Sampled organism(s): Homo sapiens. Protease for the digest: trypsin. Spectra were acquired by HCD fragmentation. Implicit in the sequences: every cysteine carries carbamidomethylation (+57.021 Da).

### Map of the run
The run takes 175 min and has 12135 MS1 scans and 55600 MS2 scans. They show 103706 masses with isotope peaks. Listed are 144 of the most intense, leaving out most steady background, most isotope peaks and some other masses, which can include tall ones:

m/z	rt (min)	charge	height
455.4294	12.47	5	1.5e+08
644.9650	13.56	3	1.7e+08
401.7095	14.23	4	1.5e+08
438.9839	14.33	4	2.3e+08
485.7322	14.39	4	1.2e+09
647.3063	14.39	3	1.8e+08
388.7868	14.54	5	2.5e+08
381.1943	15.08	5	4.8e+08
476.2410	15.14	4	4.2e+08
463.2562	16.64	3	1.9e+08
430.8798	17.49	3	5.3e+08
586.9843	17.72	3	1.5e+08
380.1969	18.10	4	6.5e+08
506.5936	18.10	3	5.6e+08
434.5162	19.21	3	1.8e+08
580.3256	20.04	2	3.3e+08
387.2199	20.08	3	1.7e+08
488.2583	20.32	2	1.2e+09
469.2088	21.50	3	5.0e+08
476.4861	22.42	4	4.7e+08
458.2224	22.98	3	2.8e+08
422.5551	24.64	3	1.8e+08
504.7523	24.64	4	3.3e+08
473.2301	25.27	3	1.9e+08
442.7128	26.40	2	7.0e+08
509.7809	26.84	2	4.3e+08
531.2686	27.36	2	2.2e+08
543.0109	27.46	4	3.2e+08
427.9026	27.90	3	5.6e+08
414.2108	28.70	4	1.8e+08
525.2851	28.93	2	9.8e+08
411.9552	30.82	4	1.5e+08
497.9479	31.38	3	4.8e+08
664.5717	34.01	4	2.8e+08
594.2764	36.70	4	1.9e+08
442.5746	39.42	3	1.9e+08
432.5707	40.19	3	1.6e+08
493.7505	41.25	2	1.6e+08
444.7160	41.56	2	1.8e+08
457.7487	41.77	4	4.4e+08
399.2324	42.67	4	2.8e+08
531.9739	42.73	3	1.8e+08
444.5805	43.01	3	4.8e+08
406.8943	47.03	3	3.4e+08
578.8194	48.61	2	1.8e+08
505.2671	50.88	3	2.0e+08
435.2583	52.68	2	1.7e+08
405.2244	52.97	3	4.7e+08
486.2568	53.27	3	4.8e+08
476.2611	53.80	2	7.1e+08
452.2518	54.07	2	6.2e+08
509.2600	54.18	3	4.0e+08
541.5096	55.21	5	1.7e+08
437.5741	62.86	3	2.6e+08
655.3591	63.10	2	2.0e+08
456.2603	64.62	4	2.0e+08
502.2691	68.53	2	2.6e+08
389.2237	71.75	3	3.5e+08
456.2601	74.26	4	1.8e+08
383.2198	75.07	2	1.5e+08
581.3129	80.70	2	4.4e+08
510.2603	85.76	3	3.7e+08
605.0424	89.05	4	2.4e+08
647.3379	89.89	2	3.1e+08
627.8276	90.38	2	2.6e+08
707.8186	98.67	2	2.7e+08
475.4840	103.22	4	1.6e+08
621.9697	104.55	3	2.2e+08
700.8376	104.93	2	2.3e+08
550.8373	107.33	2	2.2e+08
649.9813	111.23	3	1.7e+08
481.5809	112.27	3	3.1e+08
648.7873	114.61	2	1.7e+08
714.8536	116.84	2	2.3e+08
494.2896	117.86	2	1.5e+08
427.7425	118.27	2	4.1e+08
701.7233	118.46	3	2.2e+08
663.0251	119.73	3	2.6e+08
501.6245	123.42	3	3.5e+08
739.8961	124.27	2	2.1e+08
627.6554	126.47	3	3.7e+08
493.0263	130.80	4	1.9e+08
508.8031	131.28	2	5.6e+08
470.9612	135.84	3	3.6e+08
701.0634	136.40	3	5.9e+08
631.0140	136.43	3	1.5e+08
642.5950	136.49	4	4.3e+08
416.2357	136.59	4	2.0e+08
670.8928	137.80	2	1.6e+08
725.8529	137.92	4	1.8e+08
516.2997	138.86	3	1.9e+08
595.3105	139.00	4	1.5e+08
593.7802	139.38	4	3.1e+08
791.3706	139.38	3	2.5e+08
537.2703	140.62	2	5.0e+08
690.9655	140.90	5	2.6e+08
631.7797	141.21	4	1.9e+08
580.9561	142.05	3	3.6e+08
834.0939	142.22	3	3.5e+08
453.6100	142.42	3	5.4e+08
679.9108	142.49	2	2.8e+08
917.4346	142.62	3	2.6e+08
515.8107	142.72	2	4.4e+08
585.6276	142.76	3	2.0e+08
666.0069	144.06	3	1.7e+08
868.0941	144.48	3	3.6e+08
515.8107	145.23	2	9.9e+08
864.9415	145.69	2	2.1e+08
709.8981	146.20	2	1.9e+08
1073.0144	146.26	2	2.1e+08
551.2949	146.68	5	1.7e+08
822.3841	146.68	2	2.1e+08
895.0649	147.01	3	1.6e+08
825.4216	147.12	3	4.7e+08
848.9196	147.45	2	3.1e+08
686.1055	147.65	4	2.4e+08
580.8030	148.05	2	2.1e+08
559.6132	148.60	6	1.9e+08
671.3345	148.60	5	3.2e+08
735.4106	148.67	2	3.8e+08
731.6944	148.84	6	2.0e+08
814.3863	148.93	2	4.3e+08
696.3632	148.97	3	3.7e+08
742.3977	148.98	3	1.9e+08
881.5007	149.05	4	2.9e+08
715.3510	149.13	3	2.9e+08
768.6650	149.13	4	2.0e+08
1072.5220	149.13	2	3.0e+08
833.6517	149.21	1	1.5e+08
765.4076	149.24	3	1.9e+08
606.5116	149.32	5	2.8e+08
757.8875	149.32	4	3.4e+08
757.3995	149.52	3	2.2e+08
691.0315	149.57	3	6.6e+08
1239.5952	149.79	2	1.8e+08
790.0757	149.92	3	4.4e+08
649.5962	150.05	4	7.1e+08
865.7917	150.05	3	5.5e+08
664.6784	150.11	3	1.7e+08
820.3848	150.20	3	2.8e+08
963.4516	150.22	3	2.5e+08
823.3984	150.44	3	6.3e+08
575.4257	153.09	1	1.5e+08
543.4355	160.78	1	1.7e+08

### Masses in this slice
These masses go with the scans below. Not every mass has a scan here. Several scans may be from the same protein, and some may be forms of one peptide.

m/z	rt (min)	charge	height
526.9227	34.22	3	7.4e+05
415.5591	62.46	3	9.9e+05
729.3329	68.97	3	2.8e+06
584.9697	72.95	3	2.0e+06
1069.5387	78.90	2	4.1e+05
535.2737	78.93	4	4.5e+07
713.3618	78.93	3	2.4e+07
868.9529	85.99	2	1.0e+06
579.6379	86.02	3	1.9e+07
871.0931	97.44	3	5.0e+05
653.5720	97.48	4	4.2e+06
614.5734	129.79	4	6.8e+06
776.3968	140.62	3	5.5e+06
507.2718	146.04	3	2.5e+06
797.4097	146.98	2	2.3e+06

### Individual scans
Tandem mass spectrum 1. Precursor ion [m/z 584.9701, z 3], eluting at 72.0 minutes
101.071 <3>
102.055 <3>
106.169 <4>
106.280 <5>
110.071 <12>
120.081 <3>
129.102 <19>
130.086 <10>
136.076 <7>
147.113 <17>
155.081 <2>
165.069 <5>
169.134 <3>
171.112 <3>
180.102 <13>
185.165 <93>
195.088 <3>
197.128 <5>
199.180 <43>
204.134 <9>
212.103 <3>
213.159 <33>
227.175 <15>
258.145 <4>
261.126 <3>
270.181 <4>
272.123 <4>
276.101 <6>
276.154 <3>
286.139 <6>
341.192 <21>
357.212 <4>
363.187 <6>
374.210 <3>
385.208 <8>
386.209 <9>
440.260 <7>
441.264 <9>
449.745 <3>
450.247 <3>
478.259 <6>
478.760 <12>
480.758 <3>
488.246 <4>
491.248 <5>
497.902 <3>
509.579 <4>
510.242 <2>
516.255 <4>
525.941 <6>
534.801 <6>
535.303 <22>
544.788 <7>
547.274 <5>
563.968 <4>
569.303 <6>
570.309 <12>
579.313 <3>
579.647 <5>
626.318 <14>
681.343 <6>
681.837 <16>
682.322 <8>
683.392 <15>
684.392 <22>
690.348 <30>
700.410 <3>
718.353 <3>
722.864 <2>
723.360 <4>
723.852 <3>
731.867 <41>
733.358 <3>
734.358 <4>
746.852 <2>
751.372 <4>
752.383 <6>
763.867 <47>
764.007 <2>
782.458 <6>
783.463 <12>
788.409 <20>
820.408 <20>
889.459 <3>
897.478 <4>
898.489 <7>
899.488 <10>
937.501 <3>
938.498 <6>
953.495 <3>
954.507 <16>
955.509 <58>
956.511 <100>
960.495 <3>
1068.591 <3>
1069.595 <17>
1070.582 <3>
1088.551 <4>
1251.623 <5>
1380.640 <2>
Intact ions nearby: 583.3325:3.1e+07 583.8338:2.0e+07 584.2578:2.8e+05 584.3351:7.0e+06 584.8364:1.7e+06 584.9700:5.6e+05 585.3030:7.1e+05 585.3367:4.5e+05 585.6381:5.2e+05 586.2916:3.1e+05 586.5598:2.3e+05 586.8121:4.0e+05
Interpretation: ILM[+15.9949]QYQARLEQSEK
Match confidence: very high, 99%
Protein: Ras/Rap GTPase-activating protein SynGAP (SYNGAP1, Q96PV0)
Explained peaks: 101.07: Imm-Q | 102.06: Imm-E | 129.10: y1-H2O | 130.09: y1-NH3 | 136.08: Imm-Y | 147.11: y1 | 199.18: a2 | 227.18: b2 | 258.15: y2-H2O | 276.15: y2 | 363.19: y3 | 374.21: b3 | 480.76: y8++ | 491.25: y4 | 509.58: y12+++ | 544.79: y9++ | 547.27: y13+++ | 626.32: y10++ | 681.34: y11-H2O++ | 681.84: y11-NH3++ | 690.35: y11++ | 731.87: y12-CH4SO++ | 763.87: y12++ | 788.41: y13-CH4SO++ | 820.41: y13++ | 1251.62: y10

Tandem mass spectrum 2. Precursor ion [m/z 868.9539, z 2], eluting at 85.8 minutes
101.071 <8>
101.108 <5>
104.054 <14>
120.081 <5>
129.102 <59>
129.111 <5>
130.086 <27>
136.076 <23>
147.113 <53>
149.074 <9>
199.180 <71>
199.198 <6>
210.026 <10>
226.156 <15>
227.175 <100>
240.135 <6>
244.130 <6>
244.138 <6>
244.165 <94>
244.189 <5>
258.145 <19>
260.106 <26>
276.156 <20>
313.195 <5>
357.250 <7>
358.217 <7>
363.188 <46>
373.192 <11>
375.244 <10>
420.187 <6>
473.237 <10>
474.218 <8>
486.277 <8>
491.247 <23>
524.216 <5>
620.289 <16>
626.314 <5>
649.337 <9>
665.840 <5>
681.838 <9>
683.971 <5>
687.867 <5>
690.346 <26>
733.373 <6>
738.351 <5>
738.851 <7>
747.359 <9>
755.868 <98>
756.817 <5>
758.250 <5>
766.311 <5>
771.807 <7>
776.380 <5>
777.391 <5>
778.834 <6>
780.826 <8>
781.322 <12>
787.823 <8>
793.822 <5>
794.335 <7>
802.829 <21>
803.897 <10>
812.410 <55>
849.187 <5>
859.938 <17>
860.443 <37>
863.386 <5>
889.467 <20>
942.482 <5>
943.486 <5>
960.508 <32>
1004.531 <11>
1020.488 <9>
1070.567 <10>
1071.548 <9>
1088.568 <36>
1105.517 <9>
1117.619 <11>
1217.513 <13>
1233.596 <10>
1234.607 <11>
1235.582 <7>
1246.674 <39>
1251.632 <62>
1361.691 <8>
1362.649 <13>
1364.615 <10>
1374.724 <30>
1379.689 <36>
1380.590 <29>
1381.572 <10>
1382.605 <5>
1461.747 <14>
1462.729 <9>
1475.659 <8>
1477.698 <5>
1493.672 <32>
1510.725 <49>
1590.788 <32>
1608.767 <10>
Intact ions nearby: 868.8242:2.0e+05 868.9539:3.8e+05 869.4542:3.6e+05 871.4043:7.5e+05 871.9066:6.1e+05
Compared with scan 1, the neutral mass is about 16.00 Da lighter. The peaks in common include that scan's b2, y1, y2, y3, y4, y10, y10++ and y11++. Moved by the same mass, divided by the ion's charge: scan 1's b3 to 358.22, y12++ to 755.87, y13++ to 812.41.
Interpretation: ILMQYQARLEQSEK
Match confidence: very high, 99%
Protein: Ras/Rap GTPase-activating protein SynGAP (SYNGAP1, Q96PV0)
Explained peaks: 101.07: Imm-Q | 101.11: Imm-K | 104.05: Imm-M | 129.10: y1-H2O | 130.09: y1-NH3 | 136.08: Imm-Y | 147.11: y1 | 199.18: a2 | 227.18: b2 | 258.15: y2-H2O | 260.11: MQ internal | 276.16: y2 | 358.22: b3 | 363.19: y3 | 373.19: LMQ internal | 420.19: QYQ internal | 473.24: y4-H2O | 474.22: y4-NH3 | 486.28: b4 | 491.25: y4 | 620.29: y5 | 626.31: y10++ | 649.34: b5 | 681.84: y11-NH3++ | 687.87: b11++ | 690.35: y11++ | 733.37: y6 | 747.36: y12-NH3++ | 755.87: y12++ | 777.39: b6 | 803.90: y13-NH3++ | 812.41: y13++ | 859.94: precursor-H2O++ | 860.44: precursor-NH3++ | 889.47: y7 | 943.49: y8-NH3 | 960.51: y8 | 1004.53: b8 | 1070.57: y9-H2O | 1071.55: y9-NH3 | 1088.57: y9 | 1117.62: b9 | 1234.61: y10-NH3 | 1246.67: b10 | 1251.63: y10 | 1361.69: y11-H2O | 1362.65: y11-NH3 | 1374.72: b11 | 1379.69: y11 | 1461.75: b12 | 1510.73: y12 | 1590.79: b13

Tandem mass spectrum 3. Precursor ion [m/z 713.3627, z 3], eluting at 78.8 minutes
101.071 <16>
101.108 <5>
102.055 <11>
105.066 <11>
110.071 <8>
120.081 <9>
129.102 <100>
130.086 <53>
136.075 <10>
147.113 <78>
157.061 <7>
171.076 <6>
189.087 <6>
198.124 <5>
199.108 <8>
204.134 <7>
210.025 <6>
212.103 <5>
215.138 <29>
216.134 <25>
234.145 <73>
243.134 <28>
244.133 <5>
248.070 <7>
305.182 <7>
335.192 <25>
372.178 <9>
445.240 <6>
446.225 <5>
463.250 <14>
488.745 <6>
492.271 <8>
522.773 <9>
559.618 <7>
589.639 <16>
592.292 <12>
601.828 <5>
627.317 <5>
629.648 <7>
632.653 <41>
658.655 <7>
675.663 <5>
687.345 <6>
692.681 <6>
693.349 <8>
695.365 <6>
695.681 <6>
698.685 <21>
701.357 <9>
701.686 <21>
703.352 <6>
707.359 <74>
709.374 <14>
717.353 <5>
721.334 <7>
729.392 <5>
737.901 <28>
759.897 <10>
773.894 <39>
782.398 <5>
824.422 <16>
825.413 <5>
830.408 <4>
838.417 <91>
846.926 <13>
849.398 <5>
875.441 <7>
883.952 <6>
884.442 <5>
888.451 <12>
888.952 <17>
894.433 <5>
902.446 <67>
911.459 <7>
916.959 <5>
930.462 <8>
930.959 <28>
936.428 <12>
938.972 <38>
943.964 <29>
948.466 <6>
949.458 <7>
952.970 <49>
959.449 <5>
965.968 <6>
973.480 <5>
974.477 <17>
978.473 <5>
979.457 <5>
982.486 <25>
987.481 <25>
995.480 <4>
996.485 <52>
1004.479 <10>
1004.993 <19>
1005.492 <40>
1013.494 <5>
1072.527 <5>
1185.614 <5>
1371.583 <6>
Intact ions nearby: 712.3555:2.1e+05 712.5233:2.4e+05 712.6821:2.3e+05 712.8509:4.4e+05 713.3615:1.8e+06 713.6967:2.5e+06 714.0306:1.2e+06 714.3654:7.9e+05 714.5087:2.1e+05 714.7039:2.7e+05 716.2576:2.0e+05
Interpretation: LEEYERRLLSQEEQTSK
Match confidence: very high, 99%
Protein: Ras/Rap GTPase-activating protein SynGAP (SYNGAP1, Q96PV0)
Explained peaks: 101.07: Imm-Q | 101.11: Imm-K | 102.06: Imm-E | 129.10: y1-H2O | 130.09: y1-NH3 | 136.08: Imm-Y | 147.11: y1 | 171.08: TS-H2O internal | 189.09: TS internal | 215.14: a2 | 216.13: y2-H2O | 234.15: y2 | 243.13: b2 | 335.19: y3 | 372.18: b3 | 445.24: y4-H2O | 446.23: y4-NH3 | 463.25: y4 | 488.75: b7++ | 589.64: y14+++ | 592.29: y5 | 601.83: b9++ | 632.65: y15+++ | 675.66: y16+++ | 707.36: precursor-H2O+++ | 709.37: b11++ | 721.33: y6 | 729.39: y12-NH3++ | 737.90: y12++ | 773.89: b12++ | 838.42: b13++ | 849.40: y7 | 875.44: y14-NH3++ | 883.95: y14++ | 902.45: b14++ | 936.43: y8 | 943.96: b15-H2O++ | 952.97: b15++ | 959.45: b7-NH3 | 987.48: b16-H2O++ | 996.49: b16++ | 1004.48: y16-NH3++ | 1185.61: b9-NH3

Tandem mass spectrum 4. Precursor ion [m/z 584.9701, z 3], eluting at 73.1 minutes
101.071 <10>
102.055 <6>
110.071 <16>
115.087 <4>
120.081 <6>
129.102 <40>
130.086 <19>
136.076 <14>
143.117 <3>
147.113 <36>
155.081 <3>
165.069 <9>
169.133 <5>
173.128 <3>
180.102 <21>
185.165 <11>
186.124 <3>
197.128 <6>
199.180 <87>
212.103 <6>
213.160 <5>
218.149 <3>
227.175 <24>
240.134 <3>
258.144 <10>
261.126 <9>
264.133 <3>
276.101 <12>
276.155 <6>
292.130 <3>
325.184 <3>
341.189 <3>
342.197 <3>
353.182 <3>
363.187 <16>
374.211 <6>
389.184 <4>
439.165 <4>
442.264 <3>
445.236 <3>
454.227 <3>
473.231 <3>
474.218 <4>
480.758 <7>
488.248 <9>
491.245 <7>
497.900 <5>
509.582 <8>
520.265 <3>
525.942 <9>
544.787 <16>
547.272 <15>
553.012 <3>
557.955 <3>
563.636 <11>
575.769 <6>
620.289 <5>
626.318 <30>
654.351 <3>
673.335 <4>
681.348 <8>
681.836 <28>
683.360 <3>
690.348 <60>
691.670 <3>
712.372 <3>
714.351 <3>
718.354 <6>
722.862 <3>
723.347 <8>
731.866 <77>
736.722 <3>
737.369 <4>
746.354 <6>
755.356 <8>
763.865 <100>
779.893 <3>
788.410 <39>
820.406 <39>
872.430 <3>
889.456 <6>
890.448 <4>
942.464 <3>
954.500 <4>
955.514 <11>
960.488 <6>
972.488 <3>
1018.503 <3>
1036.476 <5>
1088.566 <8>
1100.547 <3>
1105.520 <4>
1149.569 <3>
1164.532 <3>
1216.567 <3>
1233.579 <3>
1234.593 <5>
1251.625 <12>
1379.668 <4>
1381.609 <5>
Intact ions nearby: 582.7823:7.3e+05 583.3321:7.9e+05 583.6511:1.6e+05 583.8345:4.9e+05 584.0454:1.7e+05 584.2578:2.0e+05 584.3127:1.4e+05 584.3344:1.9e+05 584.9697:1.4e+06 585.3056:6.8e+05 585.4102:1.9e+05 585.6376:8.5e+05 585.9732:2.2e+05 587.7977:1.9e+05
Same precursor as scan 1. The peaks in common include that scan's y9++, y10, y10++, y11++, y12++, y12+++, y13++ and y13+++.
Interpretation: ILM[+15.9949]QYQARLEQSEK
Match confidence: very high, 99%
Protein: Ras/Rap GTPase-activating protein SynGAP (SYNGAP1, Q96PV0)
Explained peaks: 101.07: Imm-Q | 102.06: Imm-E | 129.10: y1-H2O | 130.09: y1-NH3 | 136.08: Imm-Y | 147.11: y1 | 199.18: a2 | 227.18: b2 | 258.14: y2-H2O | 261.13: LM[+15.9949] internal | 264.13: QY-CO internal | 276.10: M[+15.9949]Q internal | 276.16: y2 | 292.13: QY internal | 363.19: y3 | 374.21: b3 | 389.18: LM[+15.9949]Q internal | 439.17: M[+15.9949]QY internal | 445.24: y7++ | 473.23: y4-H2O | 474.22: y4-NH3 | 480.76: y8++ | 491.25: y4 | 509.58: y12+++ | 544.79: y9++ | 547.27: y13+++ | 563.64: precursor-CH4SO+++ | 620.29: y5 | 626.32: y10++ | 681.35: y11-H2O++ | 681.84: y11-NH3++ | 690.35: y11++ | 731.87: y12-CH4SO++ | 755.36: y12-NH3++ | 763.87: y12++ | 788.41: y13-CH4SO++ | 820.41: y13++ | 1088.57: y9 | 1234.59: y10-NH3 | 1251.63: y10

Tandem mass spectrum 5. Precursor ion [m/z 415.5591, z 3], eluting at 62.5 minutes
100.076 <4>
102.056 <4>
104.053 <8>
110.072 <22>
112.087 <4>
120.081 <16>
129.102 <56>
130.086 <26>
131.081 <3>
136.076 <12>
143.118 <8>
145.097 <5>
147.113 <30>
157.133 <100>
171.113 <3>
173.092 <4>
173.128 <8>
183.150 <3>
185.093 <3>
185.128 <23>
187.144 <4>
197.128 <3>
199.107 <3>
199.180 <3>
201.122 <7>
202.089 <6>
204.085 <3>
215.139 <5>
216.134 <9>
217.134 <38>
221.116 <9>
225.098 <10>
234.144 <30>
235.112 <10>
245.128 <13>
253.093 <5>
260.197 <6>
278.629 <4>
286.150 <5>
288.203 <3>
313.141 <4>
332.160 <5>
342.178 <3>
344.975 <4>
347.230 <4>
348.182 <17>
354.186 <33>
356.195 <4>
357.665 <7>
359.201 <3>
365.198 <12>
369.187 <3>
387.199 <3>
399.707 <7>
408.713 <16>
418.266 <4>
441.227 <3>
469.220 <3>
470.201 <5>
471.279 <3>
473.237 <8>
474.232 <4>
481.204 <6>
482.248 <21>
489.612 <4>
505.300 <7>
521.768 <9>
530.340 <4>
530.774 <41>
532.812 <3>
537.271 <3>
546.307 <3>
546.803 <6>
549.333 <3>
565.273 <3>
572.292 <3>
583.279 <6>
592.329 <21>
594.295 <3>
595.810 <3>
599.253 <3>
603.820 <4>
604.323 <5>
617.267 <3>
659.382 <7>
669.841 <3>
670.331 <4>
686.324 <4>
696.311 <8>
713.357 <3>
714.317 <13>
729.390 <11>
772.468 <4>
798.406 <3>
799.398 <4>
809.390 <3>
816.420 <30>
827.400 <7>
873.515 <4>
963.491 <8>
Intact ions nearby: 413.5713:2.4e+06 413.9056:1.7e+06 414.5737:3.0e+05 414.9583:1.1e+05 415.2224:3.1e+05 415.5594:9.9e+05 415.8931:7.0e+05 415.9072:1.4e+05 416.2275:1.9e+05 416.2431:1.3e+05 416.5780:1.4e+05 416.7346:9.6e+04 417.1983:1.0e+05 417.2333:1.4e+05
Interpretation: ALPFSHSSAISK
Match confidence: very high, 99%
Protein: Homer protein homolog 1 (HOMER1, Q86YM7)
Explained peaks: 110.07: Imm-H | 120.08: Imm-F | 129.10: y1-H2O | 130.09: y1-NH3 | 147.11: y1 | 157.13: a2 | 185.13: b2 | 201.12: y4-NH3++ | 216.13: y2-H2O | 217.13: PF-CO internal | 225.10: SH internal | 234.14: y2 | 245.13: PF internal | 332.16: PFS internal | 347.23: y3 | 354.19: y10+++ | 356.20: y7-H2O++ | 365.20: y7++ | 399.71: y8-H2O++ | 408.71: y8++ | 418.27: y4 | 469.22: PFSH internal | 473.24: y9-H2O++ | 482.25: y9++ | 505.30: y5 | 521.77: y10-H2O++ | 530.77: y10++ | 592.33: y6 | 729.39: y7 | 798.41: y8-H2O | 799.40: y8-NH3 | 809.39: b8-H2O | 816.42: y8 | 827.40: b8 | 963.49: y9

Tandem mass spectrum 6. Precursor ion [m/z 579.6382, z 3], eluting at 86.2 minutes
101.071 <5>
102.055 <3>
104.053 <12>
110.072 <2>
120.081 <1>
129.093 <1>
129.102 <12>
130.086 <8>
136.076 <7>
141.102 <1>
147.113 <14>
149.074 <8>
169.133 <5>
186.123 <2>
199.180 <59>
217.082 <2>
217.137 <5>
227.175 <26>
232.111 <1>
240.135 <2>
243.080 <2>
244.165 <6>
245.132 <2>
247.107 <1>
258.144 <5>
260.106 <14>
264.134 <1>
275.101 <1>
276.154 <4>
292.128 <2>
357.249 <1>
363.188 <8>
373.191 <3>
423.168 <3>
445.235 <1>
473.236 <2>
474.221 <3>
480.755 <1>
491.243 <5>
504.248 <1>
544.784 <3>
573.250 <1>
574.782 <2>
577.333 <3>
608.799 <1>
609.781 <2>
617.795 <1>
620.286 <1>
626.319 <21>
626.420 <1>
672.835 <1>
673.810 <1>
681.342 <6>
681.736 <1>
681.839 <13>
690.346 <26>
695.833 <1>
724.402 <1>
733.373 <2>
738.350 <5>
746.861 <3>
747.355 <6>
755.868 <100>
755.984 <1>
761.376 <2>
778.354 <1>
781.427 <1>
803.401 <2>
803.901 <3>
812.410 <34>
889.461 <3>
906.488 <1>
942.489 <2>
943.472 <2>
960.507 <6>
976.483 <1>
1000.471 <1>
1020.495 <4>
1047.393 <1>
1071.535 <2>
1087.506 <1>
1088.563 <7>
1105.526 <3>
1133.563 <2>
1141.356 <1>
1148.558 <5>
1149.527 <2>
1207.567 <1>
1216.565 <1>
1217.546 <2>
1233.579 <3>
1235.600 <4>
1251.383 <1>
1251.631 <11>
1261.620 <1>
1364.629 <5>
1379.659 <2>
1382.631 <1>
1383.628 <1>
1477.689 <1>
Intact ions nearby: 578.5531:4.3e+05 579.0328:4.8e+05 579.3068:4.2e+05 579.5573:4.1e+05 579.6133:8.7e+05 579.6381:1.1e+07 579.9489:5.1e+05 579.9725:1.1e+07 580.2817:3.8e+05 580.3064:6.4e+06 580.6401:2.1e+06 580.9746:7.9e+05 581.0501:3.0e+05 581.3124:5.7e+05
Same neutral mass as scan 2, in a different charge state and at about the same time. Shared peaks include that scan's y7, y8, y9, y10, y10++, y11++, y12++ and y13++.
Interpretation: ILMQYQARLEQSEK
Match confidence: very high, 99%
Protein: Ras/Rap GTPase-activating protein SynGAP (SYNGAP1, Q96PV0)
Explained peaks: 101.07: Imm-Q | 102.06: Imm-E | 104.05: Imm-M | 129.10: y1-H2O | 130.09: y1-NH3 | 136.08: Imm-Y | 147.11: y1 | 199.18: a2 | 217.08: SE internal | 217.14: LM-CO internal | 227.18: b2 | 232.11: MQ-CO internal | 245.13: LM internal | 258.14: y2-H2O | 260.11: MQ internal | 264.13: QY-CO internal | 276.15: y2 | 292.13: QY internal | 363.19: y3 | 373.19: LMQ internal | 423.17: MQY internal | 445.24: y7++ | 473.24: y4-H2O | 474.22: y4-NH3 | 480.76: y8++ | 491.24: y4 | 504.25: y12+++ | 544.78: y9++ | 620.29: y5 | 626.32: y10++ | 681.34: y11-H2O++ | 681.84: y11-NH3++ | 690.35: y11++ | 733.37: y6 | 746.86: y12-H2O++ | 747.36: y12-NH3++ | 755.87: y12++ | 803.40: y13-H2O++ | 803.90: y13-NH3++ | 812.41: y13++ | 889.46: y7 | 942.49: y8-H2O | 943.47: y8-NH3 | 960.51: y8 | 1071.54: y9-NH3 | 1088.56: y9 | 1251.63: y10

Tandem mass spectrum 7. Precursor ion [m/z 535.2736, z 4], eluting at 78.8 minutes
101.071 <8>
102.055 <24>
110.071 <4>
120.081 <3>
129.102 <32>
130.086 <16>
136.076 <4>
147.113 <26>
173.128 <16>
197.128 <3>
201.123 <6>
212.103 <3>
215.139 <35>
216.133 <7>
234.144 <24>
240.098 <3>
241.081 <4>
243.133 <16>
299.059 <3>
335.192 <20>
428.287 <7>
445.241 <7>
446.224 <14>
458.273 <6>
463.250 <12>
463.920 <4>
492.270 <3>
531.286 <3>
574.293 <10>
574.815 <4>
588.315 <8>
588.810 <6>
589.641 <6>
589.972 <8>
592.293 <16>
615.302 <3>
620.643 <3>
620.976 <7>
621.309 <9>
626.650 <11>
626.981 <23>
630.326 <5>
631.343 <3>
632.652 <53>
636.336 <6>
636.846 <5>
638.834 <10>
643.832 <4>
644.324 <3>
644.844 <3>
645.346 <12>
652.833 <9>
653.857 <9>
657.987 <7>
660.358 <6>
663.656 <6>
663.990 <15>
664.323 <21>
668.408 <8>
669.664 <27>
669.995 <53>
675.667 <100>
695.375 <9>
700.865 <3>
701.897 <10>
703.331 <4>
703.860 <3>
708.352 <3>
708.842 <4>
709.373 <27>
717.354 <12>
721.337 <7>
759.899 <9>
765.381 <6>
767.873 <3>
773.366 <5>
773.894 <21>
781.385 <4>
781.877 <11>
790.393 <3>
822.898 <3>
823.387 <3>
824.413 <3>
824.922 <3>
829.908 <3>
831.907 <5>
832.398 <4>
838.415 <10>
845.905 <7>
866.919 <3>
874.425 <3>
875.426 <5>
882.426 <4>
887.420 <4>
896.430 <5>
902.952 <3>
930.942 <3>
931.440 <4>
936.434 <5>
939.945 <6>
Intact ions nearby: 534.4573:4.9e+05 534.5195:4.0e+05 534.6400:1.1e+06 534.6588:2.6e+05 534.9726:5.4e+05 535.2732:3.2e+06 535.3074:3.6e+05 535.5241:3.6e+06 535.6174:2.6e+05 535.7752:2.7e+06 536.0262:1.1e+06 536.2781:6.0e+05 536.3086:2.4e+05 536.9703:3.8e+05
The same neutral mass as scan 3, in a different charge state and at about the same time. Shared peaks include that scan's y3, y4, y5, y6, y8, y14+++, y15+++ and y16+++.
Interpretation: LEEYERRLLSQEEQTSK
Match confidence: very high, 99%
Protein: Ras/Rap GTPase-activating protein SynGAP (SYNGAP1, Q96PV0)
Explained peaks: 101.07: Imm-Q | 102.06: Imm-E | 129.10: y1-H2O | 130.09: y1-NH3 | 136.08: Imm-Y | 147.11: y1 | 173.13: LS-CO internal | 201.12: LS internal | 215.14: a2 | 216.13: y2-H2O | 234.14: y2 | 243.13: b2 | 335.19: y3 | 445.24: y4-H2O | 446.22: y4-NH3 | 463.25: y4 | 492.27: y12+++ | 589.64: y14+++ | 589.97: y14+++ isotope | 592.29: y5 | 632.65: y15+++ | 636.34: b10-H2O++ | 645.35: b10++ | 675.67: y16+++ | 700.87: b11-NH3++ | 703.33: y6-H2O | 709.37: b11++ | 721.34: y6 | 765.38: b12-NH3++ | 773.89: b12++ | 829.91: b13-NH3++ | 838.42: b13++ | 936.43: y8

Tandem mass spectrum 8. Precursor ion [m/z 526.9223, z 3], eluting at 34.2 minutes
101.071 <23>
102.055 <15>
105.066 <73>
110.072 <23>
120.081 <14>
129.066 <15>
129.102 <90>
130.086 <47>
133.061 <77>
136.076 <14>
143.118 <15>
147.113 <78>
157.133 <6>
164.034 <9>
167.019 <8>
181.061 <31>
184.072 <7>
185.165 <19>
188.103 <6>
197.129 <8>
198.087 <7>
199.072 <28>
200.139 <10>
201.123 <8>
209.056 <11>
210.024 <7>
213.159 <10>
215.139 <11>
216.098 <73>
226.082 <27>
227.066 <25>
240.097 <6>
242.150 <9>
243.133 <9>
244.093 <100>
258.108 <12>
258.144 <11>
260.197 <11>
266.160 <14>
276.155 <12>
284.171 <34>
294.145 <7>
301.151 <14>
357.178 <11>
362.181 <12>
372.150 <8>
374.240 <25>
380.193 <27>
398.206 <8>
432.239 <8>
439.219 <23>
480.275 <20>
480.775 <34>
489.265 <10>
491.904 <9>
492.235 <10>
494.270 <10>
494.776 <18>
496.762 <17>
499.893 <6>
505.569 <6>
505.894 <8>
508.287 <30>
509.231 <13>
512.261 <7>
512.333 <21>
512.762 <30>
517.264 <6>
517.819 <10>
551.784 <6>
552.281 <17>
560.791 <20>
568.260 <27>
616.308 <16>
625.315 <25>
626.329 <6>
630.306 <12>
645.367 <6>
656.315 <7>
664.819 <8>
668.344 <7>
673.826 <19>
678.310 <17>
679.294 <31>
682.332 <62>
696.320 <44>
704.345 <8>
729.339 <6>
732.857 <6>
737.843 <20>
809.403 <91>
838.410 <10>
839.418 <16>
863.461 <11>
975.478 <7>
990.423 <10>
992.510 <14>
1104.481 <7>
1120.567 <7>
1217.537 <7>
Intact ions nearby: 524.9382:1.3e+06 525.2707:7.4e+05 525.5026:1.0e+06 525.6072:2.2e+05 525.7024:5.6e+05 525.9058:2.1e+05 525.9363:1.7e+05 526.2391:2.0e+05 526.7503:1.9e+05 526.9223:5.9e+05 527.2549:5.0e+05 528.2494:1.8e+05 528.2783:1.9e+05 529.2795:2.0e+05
Interpretation: SQNEQEAFRN[+0.9840]NLK
Match confidence: high, 90%
Competing matches: SQNEQEAFRNN[+0.9840]LK - very low, 5%
Protein: Homer protein homolog 1 (HOMER1, Q86YM7)
Explained peaks for the leading candidate: 101.07: Imm-Q | 102.06: Imm-E | 120.08: Imm-F | 129.10: y1-H2O | 130.09: y1-NH3 | 147.11: y1 | 188.10: a2 | 198.09: b2-H2O | 199.07: b2-NH3 | 216.10: b2 | 260.20: y2 | 372.15: QNE internal | 374.24: y3 | 432.24: y7++ | 489.27: y4 | 496.76: y8++ | 551.78: y9-H2O++ | 552.28: y9-NH3++ | 560.79: y9++ | 616.31: y10-H2O++ | 625.32: y10++ | 645.37: y5 | 673.83: y11-NH3++ | 682.33: y11++ | 737.84: y12-NH3++ | 975.48: y8-NH3 | 992.51: y8 | 1120.57: y9

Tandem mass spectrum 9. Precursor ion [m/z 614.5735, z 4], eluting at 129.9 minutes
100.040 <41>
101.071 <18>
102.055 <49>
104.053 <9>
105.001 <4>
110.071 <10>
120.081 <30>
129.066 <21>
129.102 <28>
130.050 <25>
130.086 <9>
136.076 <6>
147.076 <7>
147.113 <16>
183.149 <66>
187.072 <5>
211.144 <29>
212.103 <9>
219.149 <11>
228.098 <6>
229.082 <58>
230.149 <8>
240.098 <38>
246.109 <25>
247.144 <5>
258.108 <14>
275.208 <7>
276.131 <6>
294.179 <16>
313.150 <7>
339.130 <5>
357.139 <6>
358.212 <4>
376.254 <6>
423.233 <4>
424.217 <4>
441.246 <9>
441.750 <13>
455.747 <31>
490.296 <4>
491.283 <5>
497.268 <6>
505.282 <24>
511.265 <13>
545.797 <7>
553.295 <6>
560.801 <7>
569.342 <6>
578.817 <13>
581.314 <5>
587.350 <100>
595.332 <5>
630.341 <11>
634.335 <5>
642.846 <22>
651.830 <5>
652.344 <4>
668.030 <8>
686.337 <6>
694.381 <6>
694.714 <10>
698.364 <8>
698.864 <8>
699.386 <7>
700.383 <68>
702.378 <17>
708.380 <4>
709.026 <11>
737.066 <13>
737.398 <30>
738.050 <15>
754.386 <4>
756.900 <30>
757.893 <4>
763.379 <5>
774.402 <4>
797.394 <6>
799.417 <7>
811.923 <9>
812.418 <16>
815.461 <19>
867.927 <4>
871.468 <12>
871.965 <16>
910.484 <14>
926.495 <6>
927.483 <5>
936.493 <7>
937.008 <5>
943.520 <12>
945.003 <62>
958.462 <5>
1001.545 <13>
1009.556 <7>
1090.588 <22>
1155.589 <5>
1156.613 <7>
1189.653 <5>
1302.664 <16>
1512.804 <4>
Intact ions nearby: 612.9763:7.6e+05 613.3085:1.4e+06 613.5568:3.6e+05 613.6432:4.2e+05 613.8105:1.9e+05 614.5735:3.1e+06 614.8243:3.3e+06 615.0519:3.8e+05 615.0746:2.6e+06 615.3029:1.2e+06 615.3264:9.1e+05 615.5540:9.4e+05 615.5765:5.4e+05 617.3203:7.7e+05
Interpretation: [+42.0106]-GEQPIFSTRAHVFQIDPNTKK
Match confidence: very high, 99%
Protein: Homer protein homolog 1 (HOMER1, Q86YM7)
Explained peaks: 100.04: b1 | 101.07: Imm-Q | 102.06: Imm-E | 110.07: Imm-H | 120.08: Imm-F | 129.10: y1-H2O | 130.09: y1-NH3 | 147.11: y1 | 183.15: PI-CO internal | 211.14: PI internal | 212.10: PN internal | 219.15: VF-CO internal | 229.08: b2 | 230.15: TK internal | 240.10: EQ-H2O internal | 247.14: VF internal | 258.11: EQ internal | 275.21: y2 | 294.18: y5++ | 313.15: PNT internal | 339.13: b3-H2O | 357.14: b3 | 358.21: PIF internal | 376.25: y3 | 441.25: PNTK internal | 490.30: y4 | 545.80: y9++ | 569.34: y5-H2O | 581.31: y15+++ | 587.35: y5 | 595.33: y10++ | 630.34: y16+++ | 668.03: y17+++ | 699.39: y12++ | 700.38: y18+++ | 702.38: y6 | 815.46: y7 | 871.47: y15++ | 871.97: y15++ isotope | 926.50: y8-NH3 | 936.49: y16-NH3++ | 943.52: y8 | 945.00: y16++ | 1001.55: y17++ | 1090.59: y9 | 1189.65: y10

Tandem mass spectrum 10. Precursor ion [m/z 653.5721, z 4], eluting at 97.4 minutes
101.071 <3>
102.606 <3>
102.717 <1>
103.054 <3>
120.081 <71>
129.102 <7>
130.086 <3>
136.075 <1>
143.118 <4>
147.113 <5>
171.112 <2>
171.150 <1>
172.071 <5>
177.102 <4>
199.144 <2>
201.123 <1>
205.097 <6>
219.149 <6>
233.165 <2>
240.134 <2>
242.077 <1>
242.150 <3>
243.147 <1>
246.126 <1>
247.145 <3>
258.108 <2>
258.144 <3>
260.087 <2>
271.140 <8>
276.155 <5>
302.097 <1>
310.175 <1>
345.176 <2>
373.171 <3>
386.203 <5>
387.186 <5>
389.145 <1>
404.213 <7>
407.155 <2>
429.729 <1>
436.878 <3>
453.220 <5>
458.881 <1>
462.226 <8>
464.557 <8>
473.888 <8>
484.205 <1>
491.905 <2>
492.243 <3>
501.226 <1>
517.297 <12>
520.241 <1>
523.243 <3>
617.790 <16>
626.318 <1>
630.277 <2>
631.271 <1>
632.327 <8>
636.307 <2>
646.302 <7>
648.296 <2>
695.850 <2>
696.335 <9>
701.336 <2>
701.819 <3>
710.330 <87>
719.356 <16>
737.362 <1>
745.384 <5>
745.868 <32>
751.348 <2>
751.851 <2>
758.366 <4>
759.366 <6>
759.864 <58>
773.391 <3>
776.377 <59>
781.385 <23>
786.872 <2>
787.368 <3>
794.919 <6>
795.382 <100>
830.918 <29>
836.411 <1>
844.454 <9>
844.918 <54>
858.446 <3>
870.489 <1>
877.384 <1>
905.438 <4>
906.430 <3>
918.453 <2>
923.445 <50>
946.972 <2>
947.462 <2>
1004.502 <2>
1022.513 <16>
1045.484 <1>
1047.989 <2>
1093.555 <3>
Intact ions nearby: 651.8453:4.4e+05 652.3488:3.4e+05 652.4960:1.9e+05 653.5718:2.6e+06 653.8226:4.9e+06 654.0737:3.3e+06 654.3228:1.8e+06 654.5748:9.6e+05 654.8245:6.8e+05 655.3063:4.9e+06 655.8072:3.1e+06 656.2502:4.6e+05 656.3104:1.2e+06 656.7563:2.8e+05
Interpretation: CLQRQNRYDGQVAVFGSDLQEK
Match confidence: very high, 99%
Protein: Ubiquitin-like modifier-activating enzyme 1 (UBA1, P22314)
Explained peaks: 101.07: Imm-Q | 120.08: Imm-F | 129.10: y1-H2O | 130.09: y1-NH3 | 136.08: Imm-Y | 143.12: VA-CO internal | 147.11: y1 | 171.11: VA internal | 177.10: FG-CO internal | 205.10: FG internal | 219.15: VF-CO internal | 242.08: GSD-H2O internal | 242.15: LQ internal | 246.13: a2 | 247.15: VF internal | 258.11: QE internal | 258.14: y2-H2O | 260.09: GSD internal | 276.16: y2 | 373.17: GSDL internal | 386.20: y3-H2O | 387.19: y3-NH3 | 404.21: y3 | 407.16: FGSD internal | 453.22: y8-H2O++ | 462.23: y8++ | 473.89: b11+++ | 517.30: y4 | 617.79: b9++ | 632.33: y5 | 646.30: b10++ | 701.82: b11-NH3++ | 710.33: b11++ | 719.36: y6 | 737.36: y19+++ | 751.35: b12-NH3++ | 751.85: b12-NH3++ isotope | 758.37: y7-H2O | 759.86: b12++ | 776.38: y7 | 786.87: b13-NH3++ | 787.37: b13-NH3++ isotope | 795.38: b13++ | 836.41: b14-NH3++ | 844.92: b14++ | 905.44: y8-H2O | 918.45: b15++ | 923.45: y8 | 1004.50: y9-H2O | 1022.51: y9 | 1047.99: b18++ | 1093.56: y10

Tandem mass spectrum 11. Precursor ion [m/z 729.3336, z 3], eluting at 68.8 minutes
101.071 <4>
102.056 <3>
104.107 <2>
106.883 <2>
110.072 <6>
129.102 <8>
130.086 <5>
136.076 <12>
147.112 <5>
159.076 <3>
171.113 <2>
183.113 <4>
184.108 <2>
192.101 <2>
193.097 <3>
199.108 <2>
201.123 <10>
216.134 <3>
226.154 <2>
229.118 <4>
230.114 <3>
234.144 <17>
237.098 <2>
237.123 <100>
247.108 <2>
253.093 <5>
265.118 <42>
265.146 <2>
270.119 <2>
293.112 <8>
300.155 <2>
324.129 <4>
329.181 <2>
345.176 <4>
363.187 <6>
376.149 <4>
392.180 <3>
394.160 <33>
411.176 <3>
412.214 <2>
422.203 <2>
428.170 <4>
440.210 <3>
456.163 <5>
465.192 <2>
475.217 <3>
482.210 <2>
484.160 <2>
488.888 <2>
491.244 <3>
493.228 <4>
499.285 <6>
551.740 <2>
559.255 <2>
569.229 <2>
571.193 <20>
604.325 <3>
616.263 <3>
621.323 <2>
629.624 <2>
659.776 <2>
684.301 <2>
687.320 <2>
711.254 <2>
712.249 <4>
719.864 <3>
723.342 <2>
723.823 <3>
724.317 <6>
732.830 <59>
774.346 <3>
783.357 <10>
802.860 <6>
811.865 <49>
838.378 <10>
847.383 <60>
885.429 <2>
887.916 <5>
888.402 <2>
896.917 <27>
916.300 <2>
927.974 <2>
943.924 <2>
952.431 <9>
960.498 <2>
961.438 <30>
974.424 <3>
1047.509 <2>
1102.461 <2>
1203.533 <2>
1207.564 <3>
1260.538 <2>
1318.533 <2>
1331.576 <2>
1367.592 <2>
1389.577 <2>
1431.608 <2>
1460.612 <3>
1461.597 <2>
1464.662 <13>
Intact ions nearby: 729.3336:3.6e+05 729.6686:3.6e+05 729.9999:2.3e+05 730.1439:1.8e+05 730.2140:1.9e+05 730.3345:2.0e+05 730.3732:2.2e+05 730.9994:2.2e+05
Interpretation: TYEVAGTPCCSARELQESK
Match confidence: very high, 99%
Protein: Inward rectifier potassium channel 4 (KCNJ4, P48050)
Explained peaks: 101.07: Imm-Q | 102.06: Imm-E | 129.10: y1-H2O | 130.09: y1-NH3 | 136.08: Imm-Y | 147.11: y1 | 159.08: GT internal | 171.11: VA internal | 199.11: TP internal | 201.12: EV-CO internal | 216.13: y2-H2O | 229.12: EV internal | 230.11: AGT internal | 234.14: y2 | 237.12: a2 | 247.11: b2-H2O | 265.12: b2 | 293.11: YE internal | 300.16: EVA internal | 329.18: VAGT internal | 345.18: y3-H2O | 363.19: y3 | 376.15: b3-H2O | 392.18: YEV internal | 394.16: b3 | 475.22: b4-H2O | 491.24: y4 | 493.23: b4 | 604.33: y5 | 684.30: y11++ | 723.82: y12-H2O++ | 724.32: y12-NH3++ | 732.83: y12++ | 774.35: y13-H2O++ | 783.36: y13++ | 802.86: y14-H2O++ | 811.87: y14++ | 838.38: y15-H2O++ | 847.38: y15++ | 887.92: y16-H2O++ | 888.40: y16-NH3++ | 896.92: y16++ | 952.43: y17-H2O++ | 960.50: y8 | 961.44: y17++ | 1207.56: y10 | 1367.59: y11 | 1464.66: y12

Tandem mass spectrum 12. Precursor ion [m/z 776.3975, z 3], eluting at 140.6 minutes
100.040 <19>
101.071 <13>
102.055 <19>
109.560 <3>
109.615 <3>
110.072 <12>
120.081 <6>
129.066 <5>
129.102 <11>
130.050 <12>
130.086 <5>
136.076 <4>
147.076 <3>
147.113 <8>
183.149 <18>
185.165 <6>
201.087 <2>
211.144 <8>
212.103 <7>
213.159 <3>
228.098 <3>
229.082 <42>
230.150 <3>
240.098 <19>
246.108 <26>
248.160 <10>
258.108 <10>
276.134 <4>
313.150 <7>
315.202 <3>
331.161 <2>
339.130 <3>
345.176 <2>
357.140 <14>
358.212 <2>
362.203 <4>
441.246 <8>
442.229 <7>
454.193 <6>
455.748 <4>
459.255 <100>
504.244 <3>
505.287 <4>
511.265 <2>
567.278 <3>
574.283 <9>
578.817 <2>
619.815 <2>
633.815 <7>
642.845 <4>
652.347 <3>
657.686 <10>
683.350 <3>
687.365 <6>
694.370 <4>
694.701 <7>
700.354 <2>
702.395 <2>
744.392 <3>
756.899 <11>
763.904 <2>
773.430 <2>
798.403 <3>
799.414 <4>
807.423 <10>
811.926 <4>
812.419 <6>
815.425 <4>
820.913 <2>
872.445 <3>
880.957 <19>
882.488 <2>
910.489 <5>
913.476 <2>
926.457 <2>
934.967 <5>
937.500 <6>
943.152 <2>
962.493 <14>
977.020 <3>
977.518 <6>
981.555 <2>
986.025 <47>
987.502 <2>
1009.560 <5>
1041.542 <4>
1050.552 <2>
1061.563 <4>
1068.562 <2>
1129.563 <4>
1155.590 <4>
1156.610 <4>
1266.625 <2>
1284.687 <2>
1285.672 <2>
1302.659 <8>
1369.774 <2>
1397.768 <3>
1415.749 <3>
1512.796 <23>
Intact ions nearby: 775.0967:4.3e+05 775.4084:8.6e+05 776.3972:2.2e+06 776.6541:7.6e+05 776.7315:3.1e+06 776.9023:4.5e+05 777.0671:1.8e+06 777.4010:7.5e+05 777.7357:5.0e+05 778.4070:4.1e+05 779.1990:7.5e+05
Compared with scan 9, the neutral mass is about 128.09 Da lighter. Recurring here: scan 9's b1, b2, b3 and y1. Shifted by that mass: that scan's y3 to 248.16 (y2 here), y4 to 362.20 (y3 here), y5 to 459.26 (y4 here), y6 to 574.28 (y5 here), y7 to 687.37 (y6 here).
Interpretation: [+42.0106]-GEQPIFSTRAHVFQIDPNTK
Match confidence: very high, 99%
Protein: Homer protein homolog 1 (HOMER1, Q86YM7)
Explained peaks: 100.04: b1 | 101.07: Imm-Q | 102.06: Imm-E | 110.07: Imm-H | 120.08: Imm-F | 129.10: y1-H2O | 130.09: y1-NH3 | 147.11: y1 | 183.15: PI-CO internal | 201.09: a2 | 211.14: PI internal | 212.10: PN internal | 229.08: b2 | 230.15: y2-H2O | 240.10: EQ-H2O internal | 248.16: y2 | 258.11: EQ internal | 276.13: FQ internal | 313.15: PNT internal | 339.13: b3-H2O | 345.18: y3-NH3 | 357.14: b3 | 358.21: PIF internal | 362.20: y3 | 441.25: y4-H2O | 442.23: y4-NH3 | 454.19: b4 | 459.26: y4 | 504.24: FQID internal | 567.28: b5 | 574.28: y5 | 633.82: b11++ | 657.69: y17+++ | 683.35: b12++ | 687.37: y6 | 702.40: PIFSTR internal | 763.90: y13++ | 798.40: y7-NH3 | 807.42: y14++ | 815.43: y7 | 820.91: b14++ | 872.45: y15-NH3++ | 880.96: y15++ | 926.46: b16-NH3++ | 934.97: b16++ | 937.50: y16++ | 962.49: y8 | 977.02: y17-H2O++ | 977.52: y17-NH3++ | 986.03: y17++ | 1041.54: y18-NH3++ | 1061.56: y9 | 1129.56: b10 | 1266.63: b11

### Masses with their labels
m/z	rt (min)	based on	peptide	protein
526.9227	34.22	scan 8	SQNEQEAFRN[+0.9840]NLK (site uncertain)	HOMER1
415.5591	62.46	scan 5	ALPFSHSSAISK	HOMER1
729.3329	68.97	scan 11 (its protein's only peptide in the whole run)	TYEVAGTPCCSARELQESK	KCNJ4 (rests on one peptide)
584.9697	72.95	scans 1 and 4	ILM[+15.9949]QYQARLEQSEK	SYNGAP1
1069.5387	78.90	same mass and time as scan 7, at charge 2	LEEYERRLLSQEEQTSK	SYNGAP1
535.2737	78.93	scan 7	LEEYERRLLSQEEQTSK	SYNGAP1
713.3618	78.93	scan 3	LEEYERRLLSQEEQTSK	SYNGAP1
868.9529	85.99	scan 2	ILMQYQARLEQSEK	SYNGAP1
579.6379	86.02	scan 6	ILMQYQARLEQSEK	SYNGAP1
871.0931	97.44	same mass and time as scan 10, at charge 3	CLQRQNRYDGQVAVFGSDLQEK	UBA1
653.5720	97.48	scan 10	CLQRQNRYDGQVAVFGSDLQEK	UBA1
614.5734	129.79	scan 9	[+42.0106]-GEQPIFSTRAHVFQIDPNTKK	HOMER1
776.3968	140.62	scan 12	[+42.0106]-GEQPIFSTRAHVFQIDPNTK	HOMER1
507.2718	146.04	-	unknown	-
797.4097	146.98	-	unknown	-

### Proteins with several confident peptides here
- Scans 1, 2, 3, 4, 6 and 7: 2 peptides of Ras/Rap GTPase-activating protein SynGAP (SYNGAP1, Q96PV0). These scans cover residues 1216-1246 of its 1343 residues.
- Scans 5, 8, 9 and 12: 4 peptides of Homer protein homolog 1 (HOMER1, Q86YM7). These scans cover residues 2-22, 170-181 and 315-327 of its 354 residues.